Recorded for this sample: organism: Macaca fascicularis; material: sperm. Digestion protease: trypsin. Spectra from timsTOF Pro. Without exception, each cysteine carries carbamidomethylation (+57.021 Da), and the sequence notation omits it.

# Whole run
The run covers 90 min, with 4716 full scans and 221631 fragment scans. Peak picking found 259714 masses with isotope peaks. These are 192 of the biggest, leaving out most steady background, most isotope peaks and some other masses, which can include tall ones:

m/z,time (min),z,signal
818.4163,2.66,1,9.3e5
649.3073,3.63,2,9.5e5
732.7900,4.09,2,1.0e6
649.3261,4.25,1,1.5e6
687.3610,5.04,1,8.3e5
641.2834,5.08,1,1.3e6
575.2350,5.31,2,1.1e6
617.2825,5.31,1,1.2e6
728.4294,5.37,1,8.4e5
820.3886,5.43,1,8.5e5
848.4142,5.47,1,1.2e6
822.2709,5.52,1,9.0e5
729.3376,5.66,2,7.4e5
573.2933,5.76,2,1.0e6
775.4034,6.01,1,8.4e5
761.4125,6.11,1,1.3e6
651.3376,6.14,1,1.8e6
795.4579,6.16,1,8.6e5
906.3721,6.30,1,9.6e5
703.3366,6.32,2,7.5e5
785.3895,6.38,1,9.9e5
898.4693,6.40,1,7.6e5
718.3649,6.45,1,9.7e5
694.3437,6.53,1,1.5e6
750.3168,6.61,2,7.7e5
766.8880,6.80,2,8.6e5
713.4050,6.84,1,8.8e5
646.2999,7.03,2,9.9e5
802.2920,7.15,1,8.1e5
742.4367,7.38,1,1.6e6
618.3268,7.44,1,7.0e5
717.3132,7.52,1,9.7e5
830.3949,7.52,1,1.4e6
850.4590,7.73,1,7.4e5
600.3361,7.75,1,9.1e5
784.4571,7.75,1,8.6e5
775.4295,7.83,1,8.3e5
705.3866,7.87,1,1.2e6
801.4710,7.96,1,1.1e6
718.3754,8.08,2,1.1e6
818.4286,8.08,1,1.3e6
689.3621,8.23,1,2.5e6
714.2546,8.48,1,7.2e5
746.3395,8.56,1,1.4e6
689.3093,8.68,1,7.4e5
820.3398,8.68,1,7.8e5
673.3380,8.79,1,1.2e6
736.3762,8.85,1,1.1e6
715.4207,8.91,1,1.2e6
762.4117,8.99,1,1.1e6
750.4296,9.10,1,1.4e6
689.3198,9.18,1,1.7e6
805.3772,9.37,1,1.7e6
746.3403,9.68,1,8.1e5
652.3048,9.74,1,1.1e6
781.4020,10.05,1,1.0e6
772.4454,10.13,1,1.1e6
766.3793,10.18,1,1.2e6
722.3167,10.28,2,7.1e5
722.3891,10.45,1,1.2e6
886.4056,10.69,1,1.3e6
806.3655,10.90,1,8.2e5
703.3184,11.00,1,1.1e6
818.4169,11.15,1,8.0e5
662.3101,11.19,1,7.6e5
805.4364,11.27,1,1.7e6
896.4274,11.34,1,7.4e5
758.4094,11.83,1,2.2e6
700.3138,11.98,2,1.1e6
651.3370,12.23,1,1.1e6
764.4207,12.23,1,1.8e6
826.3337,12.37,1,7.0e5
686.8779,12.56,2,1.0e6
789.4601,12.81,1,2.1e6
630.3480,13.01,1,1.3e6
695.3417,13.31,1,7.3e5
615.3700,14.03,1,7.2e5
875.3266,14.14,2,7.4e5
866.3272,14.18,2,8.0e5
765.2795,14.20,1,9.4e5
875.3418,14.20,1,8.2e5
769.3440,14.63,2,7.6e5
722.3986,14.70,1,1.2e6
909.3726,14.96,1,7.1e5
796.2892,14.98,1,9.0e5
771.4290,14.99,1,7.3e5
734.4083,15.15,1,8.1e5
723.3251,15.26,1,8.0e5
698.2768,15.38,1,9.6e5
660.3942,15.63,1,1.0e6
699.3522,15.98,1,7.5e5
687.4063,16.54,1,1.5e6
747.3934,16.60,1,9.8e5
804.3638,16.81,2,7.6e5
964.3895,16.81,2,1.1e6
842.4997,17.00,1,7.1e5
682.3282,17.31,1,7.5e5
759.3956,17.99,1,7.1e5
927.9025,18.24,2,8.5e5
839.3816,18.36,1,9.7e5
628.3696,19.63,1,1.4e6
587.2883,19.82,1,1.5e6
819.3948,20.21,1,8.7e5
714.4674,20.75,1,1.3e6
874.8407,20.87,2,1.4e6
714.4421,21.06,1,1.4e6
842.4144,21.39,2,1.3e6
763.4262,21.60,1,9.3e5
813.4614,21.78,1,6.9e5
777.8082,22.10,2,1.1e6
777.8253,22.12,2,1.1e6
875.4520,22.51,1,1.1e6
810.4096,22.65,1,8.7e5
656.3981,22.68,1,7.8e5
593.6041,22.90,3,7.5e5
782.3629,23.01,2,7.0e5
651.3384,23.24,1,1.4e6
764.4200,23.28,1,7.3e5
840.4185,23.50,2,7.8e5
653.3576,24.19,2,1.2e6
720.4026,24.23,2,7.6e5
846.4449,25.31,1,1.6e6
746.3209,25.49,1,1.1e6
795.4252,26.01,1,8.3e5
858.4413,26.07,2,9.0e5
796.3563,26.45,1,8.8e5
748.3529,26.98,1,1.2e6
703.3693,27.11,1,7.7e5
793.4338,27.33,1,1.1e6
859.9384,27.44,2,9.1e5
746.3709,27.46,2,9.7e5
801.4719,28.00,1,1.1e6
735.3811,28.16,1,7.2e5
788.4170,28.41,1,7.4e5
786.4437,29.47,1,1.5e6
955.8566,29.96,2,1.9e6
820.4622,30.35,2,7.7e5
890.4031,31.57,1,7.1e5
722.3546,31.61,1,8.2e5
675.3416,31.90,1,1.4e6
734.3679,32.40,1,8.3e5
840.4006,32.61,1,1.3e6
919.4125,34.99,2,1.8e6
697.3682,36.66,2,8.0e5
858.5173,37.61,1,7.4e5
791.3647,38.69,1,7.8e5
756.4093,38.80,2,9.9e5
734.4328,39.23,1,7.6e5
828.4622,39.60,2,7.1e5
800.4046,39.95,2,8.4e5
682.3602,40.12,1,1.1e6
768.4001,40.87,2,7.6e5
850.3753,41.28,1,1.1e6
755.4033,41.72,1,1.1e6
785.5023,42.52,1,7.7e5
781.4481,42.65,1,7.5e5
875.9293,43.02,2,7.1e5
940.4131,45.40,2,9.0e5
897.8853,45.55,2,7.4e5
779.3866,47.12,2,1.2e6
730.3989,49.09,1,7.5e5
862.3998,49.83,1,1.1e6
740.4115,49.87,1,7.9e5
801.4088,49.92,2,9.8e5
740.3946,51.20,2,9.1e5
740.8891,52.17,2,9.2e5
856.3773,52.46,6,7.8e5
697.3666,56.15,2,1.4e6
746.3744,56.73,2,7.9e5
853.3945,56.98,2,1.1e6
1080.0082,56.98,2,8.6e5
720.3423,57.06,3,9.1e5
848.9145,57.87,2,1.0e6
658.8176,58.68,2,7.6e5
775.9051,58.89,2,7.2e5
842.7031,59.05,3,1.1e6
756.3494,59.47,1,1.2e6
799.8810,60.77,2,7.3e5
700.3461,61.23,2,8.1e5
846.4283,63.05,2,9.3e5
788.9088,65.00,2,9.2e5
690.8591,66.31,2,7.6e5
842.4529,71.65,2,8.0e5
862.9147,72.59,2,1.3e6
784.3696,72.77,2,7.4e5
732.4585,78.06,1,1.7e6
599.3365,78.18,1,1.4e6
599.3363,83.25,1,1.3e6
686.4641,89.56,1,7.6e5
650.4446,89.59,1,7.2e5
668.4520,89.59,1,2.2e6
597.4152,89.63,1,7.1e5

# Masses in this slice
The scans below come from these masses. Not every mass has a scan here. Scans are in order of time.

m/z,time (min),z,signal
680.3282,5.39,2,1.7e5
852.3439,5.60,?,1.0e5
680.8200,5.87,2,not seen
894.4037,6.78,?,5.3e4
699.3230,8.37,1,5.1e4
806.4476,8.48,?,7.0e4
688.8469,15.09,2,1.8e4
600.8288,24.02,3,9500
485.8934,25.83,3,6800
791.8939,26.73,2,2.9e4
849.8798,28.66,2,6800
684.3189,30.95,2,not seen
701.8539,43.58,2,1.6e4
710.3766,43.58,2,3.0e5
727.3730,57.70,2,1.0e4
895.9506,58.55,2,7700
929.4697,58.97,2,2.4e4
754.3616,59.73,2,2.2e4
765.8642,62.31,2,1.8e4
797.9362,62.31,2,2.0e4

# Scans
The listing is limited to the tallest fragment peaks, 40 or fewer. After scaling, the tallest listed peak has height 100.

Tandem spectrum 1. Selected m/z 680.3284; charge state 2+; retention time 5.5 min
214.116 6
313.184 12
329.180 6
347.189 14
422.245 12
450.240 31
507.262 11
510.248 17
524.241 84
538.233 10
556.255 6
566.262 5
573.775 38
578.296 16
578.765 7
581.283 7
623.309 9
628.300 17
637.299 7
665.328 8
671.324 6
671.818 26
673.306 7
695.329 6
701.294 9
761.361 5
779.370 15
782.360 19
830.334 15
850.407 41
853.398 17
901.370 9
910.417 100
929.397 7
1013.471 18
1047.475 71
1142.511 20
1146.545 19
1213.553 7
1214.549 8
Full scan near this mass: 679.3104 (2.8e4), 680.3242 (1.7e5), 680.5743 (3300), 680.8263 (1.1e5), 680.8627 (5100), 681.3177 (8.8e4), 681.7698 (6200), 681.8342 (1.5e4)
Peak labels: [(347.189, "y3"), (510.248, "y4"), (581.283, "y5"), (695.329, "y6"), (782.360, "y7"), (853.398, "y8"), (910.417, "y9"), (1047.475, "y10"), (524.241, "y10++"), (1146.545, "y11"), (573.775, "y11++"), (623.309, "y12++"), (214.116, "b2"), (313.184, "b3"), (450.240, "b4"), (507.262, "b5"), (578.296, "b6"), (665.328, "b7"), (779.370, "b8"), (850.407, "b9"), (1013.471, "b10"), (1142.511, "b11"), (1213.553, "b12"), (329.180, "y3-H2O"), (761.361, "b8-H2O"), (422.245, "a4"), (671.324, "parent-H2O++"), (671.818, "parent-NH3++"), (1214.549, "b12 iso1")]
Likeliest peptide: NVVHGASNAYEAK, almost certain, 99%

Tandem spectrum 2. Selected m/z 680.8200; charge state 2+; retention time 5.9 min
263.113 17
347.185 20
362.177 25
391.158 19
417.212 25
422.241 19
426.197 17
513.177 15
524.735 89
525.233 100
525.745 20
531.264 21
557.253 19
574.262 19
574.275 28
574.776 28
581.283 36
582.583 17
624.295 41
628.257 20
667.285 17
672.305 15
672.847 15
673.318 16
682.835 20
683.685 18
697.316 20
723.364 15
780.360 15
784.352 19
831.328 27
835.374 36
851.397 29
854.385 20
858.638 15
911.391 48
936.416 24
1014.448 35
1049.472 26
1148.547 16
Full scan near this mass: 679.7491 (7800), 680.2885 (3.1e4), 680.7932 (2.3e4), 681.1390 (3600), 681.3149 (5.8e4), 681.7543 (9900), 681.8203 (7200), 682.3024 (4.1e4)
Relative to scan 1, the neutral mass is about 0.98 Da heavier. The peaks in common include scan 1's y3 and y5. Moved by the same mass: scan 1's b8 to 780.360, b9 to 851.397, b10 to 1014.448, y8 to 854.385, y9 to 911.391.
Peak labels: [(347.185, "y3"), (581.283, "y5"), (854.385, "y8"), (911.391, "y9"), (524.735, "y10++"), (574.275, "y11++"), (780.360, "b8"), (851.397, "b9"), (426.197, "b9++"), (1014.448, "b10"), (672.305, "parent-NH3++"), (525.233, "y10++ iso1"), (574.776, "y11++ iso1")]
Likeliest peptide: NVVHGASN(deam)AYEAK, almost certain, 98%

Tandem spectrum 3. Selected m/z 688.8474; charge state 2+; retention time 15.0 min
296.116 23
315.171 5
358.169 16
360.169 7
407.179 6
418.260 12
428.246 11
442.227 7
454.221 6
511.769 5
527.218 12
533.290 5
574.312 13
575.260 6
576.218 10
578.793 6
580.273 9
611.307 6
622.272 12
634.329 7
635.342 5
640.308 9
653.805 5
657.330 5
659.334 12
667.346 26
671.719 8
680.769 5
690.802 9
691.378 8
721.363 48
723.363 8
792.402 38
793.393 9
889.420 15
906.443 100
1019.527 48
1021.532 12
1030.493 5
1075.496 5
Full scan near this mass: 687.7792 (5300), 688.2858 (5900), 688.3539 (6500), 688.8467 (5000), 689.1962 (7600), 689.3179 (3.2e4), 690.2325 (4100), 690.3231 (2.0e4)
Peak labels: [(418.260, "y4"), (533.290, "y5"), (634.329, "y6"), (721.363, "y7"), (792.402, "y8"), (906.443, "y9"), (1019.527, "y10"), (358.169, "b3"), (580.273, "b11++"), (889.420, "y9-NH3"), (454.221, "b4-NH3")]
Likeliest peptide: GEK(carb)INASTDSLAK, about even, 55%; (carb)-GEKINASTDSLAK, less likely, 30%

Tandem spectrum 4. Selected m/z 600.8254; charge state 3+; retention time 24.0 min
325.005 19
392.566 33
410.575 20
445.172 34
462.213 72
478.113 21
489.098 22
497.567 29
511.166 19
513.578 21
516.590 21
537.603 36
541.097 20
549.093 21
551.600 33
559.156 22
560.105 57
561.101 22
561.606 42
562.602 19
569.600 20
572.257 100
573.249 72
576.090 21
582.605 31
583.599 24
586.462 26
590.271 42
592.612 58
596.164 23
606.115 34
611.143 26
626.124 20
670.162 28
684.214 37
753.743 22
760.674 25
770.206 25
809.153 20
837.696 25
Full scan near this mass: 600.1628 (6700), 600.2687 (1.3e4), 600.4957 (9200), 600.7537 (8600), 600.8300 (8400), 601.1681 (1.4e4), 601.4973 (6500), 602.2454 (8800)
Peak labels: none
Likeliest peptide: unidentified

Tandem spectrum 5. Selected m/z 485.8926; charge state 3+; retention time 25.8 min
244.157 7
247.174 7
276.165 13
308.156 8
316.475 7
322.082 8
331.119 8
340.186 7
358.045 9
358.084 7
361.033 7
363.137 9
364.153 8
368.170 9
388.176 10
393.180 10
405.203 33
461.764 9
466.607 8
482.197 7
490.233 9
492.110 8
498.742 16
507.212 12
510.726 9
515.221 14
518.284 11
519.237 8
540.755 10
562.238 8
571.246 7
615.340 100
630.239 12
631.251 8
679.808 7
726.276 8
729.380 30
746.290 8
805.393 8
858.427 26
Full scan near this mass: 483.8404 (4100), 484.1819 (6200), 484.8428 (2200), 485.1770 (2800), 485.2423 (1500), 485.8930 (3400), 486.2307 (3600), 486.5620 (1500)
Peak labels: [(276.165, "y2"), (405.203, "y3"), (518.284, "y4"), (615.340, "y5"), (729.380, "y6"), (858.427, "y7"), (679.808, "y11++"), (364.153, "b6++"), (388.176, "y3-NH3"), (340.186, "int(PLE)"), (482.197, "int(THEN)"), (515.221, "int(FTHE)")]
Likeliest peptide: PDFTHENPLETR, almost certain, 99%

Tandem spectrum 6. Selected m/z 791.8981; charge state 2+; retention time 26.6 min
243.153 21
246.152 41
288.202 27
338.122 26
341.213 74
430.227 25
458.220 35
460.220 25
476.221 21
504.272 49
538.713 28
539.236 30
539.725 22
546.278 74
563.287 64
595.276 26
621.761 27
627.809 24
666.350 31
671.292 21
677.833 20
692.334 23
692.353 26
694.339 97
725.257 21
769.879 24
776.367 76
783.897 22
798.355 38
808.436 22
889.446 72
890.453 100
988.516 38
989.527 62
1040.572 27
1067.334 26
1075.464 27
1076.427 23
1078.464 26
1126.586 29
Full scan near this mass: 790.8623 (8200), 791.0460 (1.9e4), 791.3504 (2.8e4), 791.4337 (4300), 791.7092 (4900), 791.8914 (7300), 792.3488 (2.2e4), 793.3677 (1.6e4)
Peak labels: [(288.202, "y2"), (546.278, "y4"), (776.367, "y6"), (889.446, "y7"), (988.516, "y8"), (563.287, "y9++"), (627.809, "y10++"), (458.220, "b5"), (595.276, "b6"), (694.339, "b7"), (890.453, "b9-H2O"), (666.350, "a7")]
Likeliest peptide: SLGAEHVITEEELR, almost certain, 99%

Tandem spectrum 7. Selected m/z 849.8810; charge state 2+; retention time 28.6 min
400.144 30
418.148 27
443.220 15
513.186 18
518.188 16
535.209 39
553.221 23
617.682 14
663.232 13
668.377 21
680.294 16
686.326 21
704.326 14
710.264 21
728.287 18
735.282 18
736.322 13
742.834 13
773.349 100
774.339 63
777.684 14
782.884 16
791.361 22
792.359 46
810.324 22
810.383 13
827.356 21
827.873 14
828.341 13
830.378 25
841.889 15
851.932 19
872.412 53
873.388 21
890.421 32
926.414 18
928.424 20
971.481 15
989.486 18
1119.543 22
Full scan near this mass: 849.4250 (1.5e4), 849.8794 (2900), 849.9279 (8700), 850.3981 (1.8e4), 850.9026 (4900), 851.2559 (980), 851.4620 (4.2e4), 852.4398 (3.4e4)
Peak labels: [(704.326, "y6"), (773.349, "y7"), (872.412, "y8"), (971.481, "y9"), (418.148, "b4"), (728.287, "b6"), (827.356, "b7"), (926.414, "b8"), (686.326, "y6-H2O"), (400.144, "b4-H2O"), (710.264, "b6-H2O"), (810.324, "b7-NH3")]
Likeliest peptide: SQDSYFVVS(-h2o)ATNENR, less likely, 25%; SQDSYFVVSAT(-h2o)NENR, less likely, 10%; SQDSYFVVSATNE(-h2o)NR, less likely, 5%

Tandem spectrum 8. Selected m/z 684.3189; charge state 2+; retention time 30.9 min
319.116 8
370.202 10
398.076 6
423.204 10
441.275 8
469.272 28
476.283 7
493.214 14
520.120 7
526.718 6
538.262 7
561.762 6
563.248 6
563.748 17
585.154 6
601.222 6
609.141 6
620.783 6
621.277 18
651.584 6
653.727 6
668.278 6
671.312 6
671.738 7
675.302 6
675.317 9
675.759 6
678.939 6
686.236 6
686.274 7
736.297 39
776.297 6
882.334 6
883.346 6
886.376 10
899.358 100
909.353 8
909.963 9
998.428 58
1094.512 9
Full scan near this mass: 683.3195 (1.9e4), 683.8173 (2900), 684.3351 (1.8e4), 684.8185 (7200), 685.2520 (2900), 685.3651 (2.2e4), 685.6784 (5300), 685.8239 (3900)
Peak labels: [(493.214, "y3"), (621.277, "y4"), (736.297, "y5"), (899.358, "y6"), (998.428, "y7"), (563.748, "y8++"), (370.202, "b4"), (469.272, "b5"), (882.334, "y6-NH3"), (441.275, "a5"), (675.317, "parent-H2O++"), (883.346, "y6-NH3 iso1")]
Likeliest peptide: AGLQVYN(deam)QCWK, highly likely, 95%; AGLQVYNQ(deam)CWK, less likely, 5%

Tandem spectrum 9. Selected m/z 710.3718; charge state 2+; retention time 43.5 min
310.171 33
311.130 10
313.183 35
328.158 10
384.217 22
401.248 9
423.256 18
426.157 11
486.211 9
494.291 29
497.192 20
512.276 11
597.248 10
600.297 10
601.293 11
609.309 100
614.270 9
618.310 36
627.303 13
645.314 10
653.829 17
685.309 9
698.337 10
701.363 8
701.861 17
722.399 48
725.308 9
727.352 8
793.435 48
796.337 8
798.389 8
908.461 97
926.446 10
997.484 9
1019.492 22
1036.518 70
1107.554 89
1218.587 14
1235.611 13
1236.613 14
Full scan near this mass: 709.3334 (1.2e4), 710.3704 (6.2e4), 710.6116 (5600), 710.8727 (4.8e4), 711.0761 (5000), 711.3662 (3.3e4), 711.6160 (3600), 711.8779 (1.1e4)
Peak labels: [(310.171, "y2"), (423.256, "y3"), (494.291, "y4"), (722.399, "y6"), (793.435, "y7"), (908.461, "y8"), (1036.518, "y9"), (1107.554, "y10"), (1235.611, "y11"), (618.310, "y11++"), (653.829, "y12++"), (313.183, "b3"), (384.217, "b4"), (512.276, "b5"), (627.303, "b6"), (698.337, "b7"), (926.446, "b9"), (997.484, "b10"), (1019.492, "y9-NH3"), (1218.587, "y11-NH3"), (645.314, "y12-NH3++"), (701.363, "parent-H2O++"), (701.861, "parent-NH3++"), (328.158, "int(QAQ)"), (1236.613, "y11 iso1")]
Likeliest peptide: LAQAQDALDALYK, almost certain, 99%

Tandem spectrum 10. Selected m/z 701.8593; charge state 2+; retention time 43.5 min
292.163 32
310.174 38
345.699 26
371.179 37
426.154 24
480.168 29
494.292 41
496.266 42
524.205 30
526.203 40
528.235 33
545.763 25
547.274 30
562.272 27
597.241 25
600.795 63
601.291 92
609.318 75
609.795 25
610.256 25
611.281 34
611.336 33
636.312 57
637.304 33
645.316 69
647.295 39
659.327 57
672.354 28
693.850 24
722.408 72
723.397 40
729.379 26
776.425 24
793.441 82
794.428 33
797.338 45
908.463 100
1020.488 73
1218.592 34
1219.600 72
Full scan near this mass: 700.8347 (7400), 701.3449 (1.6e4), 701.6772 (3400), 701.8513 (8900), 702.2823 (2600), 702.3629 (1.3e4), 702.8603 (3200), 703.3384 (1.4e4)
Peak labels: [(310.174, "y2"), (494.292, "y4"), (609.318, "y5"), (722.408, "y6"), (793.441, "y7"), (908.463, "y8"), (1218.592, "y11"), (609.795, "y11++"), (645.316, "y12++"), (292.163, "y2-H2O"), (776.425, "y7-NH3"), (545.763, "y10-NH3++"), (600.795, "y11-H2O++"), (601.291, "y11-NH3++"), (636.312, "y12-H2O++")]
Likeliest peptide: LAQ(-nh3)AQDALDALYK, about even, 45%; LAQAQ(-nh3)DALDALYK, less likely, 30%

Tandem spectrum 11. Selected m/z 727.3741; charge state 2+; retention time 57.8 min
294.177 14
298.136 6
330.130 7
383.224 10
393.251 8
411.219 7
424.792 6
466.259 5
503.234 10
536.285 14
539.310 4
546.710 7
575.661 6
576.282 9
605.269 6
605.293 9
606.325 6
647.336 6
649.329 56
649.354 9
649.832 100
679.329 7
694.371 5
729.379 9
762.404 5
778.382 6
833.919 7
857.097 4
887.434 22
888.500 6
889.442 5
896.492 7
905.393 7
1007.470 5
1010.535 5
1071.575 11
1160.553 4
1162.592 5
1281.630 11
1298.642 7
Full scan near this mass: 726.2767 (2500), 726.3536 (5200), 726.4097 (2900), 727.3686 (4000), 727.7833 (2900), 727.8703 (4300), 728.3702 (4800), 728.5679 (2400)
Peak labels: [(294.177, "y2"), (393.251, "y3"), (887.434, "y7"), (1071.575, "y9"), (536.285, "y9++"), (649.329, "y11++"), (1160.553, "b11"), (606.325, "b7-H2O"), (298.136, "int(PEA)"), (411.219, "int(PEAI)")]
Likeliest peptide: GVPEAIGHWNVFK, more likely than not, 75%

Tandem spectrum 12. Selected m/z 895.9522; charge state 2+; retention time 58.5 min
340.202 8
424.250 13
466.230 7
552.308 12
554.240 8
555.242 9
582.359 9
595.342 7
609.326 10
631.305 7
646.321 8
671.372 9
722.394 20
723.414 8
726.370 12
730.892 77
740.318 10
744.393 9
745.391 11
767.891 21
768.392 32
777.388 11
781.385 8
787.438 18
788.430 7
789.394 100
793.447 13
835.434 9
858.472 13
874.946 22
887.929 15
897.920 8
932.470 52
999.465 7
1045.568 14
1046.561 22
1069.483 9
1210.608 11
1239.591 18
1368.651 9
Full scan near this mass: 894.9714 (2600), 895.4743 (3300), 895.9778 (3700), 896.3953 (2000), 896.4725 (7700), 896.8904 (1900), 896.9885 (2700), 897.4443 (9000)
Peak labels: [(554.240, "y4"), (740.318, "y5"), (1069.483, "y8"), (1239.591, "y10"), (789.394, "y13++"), (424.250, "b4"), (552.308, "b5"), (609.326, "b6"), (793.447, "b8")]
Likeliest peptide: VNPIQGLASK(carb)WDYEK, highly likely, 85%

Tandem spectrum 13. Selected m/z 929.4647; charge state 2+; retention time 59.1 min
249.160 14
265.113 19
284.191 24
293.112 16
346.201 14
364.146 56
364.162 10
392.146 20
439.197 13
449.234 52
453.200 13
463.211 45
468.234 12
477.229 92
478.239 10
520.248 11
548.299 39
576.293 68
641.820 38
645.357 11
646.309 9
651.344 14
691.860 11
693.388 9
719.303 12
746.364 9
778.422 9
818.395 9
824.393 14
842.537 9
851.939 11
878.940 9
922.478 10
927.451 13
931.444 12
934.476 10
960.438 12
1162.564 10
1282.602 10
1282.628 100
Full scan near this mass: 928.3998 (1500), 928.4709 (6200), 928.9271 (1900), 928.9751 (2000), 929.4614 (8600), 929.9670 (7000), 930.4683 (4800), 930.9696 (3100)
Peak labels: [(651.344, "y5"), (1282.628, "y11"), (641.820, "y11++"), (293.112, "b2"), (364.146, "b3"), (477.229, "b4"), (576.293, "b5"), (265.113, "a2"), (449.234, "a4"), (548.299, "a5"), (284.191, "int(ALV)")]
Likeliest peptide: YEALVPGSINYALEYR, highly likely, 90%

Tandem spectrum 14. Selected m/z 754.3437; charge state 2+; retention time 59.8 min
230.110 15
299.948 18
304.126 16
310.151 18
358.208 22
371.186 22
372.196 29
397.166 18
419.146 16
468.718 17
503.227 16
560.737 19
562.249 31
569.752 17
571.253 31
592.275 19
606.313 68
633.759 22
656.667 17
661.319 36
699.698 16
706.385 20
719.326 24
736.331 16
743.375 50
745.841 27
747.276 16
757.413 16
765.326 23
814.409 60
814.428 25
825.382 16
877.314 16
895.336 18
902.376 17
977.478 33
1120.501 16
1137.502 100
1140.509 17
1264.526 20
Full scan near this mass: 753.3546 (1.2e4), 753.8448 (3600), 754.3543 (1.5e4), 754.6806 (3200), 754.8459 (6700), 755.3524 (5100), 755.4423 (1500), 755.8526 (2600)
Peak labels: [(358.208, "y3"), (606.313, "y5"), (743.375, "y6"), (372.196, "y6++"), (814.428, "y7"), (977.478, "y8"), (1137.502, "y9"), (661.319, "y11++"), (371.186, "b4"), (765.326, "b7"), (902.376, "b8"), (1264.526, "b11"), (1120.501, "y9-NH3"), (560.737, "y9-NH3++"), (230.110, "a3"), (745.841, "parent-NH3++"), (310.151, "int(AHT)")]
Likeliest peptide: ADALCYAHTFNPK, almost certain, 99%

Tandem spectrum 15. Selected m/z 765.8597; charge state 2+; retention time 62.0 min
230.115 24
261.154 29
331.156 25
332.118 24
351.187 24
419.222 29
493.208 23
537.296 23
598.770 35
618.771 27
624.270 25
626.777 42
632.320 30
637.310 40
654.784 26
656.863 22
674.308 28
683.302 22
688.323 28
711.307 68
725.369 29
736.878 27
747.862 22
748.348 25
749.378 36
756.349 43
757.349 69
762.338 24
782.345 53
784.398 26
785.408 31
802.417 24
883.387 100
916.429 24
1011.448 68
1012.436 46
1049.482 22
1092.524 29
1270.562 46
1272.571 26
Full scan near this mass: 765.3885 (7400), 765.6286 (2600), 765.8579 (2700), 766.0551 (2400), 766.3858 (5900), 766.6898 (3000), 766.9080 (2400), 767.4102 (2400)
Peak labels: [(624.270, "y5"), (711.307, "y6"), (782.345, "y7"), (883.387, "y8"), (1011.448, "y9"), (1270.562, "y12"), (261.154, "b2"), (419.222, "b4"), (749.378, "b7"), (598.770, "y11-NH3++"), (626.777, "y12-H2O++"), (757.349, "parent-NH3++"), (331.156, "int(TTQ)")]
Likeliest peptide: FLGTTQTASYCGPK, almost certain, 99%

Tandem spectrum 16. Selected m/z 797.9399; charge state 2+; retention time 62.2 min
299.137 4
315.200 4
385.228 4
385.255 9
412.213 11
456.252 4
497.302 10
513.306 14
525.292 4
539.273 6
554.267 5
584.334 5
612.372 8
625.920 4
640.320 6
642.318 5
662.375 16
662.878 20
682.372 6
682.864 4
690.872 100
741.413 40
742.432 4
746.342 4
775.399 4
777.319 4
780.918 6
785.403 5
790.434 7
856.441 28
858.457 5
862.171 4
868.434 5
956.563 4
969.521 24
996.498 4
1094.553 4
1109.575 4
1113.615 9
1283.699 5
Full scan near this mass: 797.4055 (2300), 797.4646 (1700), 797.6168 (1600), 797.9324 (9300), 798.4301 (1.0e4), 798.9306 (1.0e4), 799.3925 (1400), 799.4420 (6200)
Peak labels: [(385.255, "y3"), (513.306, "y4"), (612.372, "y5"), (741.413, "y6"), (856.441, "y7"), (969.521, "y8"), (1283.699, "y11"), (690.872, "y12++"), (412.213, "int(IPSN)"), (525.292, "int(PSNLL)"), (640.320, "int(PSNLLD)")]
Likeliest peptide: TIPSNLLDEVQLPR, almost certain, 99%

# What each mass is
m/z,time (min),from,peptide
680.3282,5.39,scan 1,NVVHGASNAYEAK
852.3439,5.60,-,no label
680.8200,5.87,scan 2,NVVHGASN(deam)AYEAK
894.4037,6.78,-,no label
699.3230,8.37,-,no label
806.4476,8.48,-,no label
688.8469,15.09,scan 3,GEK(carb)INASTDSLAK (site uncertain)
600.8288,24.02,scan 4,no label
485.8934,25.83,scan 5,PDFTHENPLETR
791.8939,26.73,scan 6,SLGAEHVITEEELR
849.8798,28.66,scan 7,SQDSYFVVS(-h2o)ATNENR (only a guess)
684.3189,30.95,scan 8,AGLQVYN(deam)QCWK (site uncertain)
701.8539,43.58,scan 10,LAQ(-nh3)AQDALDALYK (only a guess)
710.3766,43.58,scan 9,LAQAQDALDALYK
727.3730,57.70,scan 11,GVPEAIGHWNVFK (uncertain)
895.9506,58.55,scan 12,VNPIQGLASK(carb)WDYEK
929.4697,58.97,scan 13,YEALVPGSINYALEYR
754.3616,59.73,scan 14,ADALCYAHTFNPK
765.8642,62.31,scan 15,FLGTTQTASYCGPK
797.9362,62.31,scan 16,TIPSNLLDEVQLPR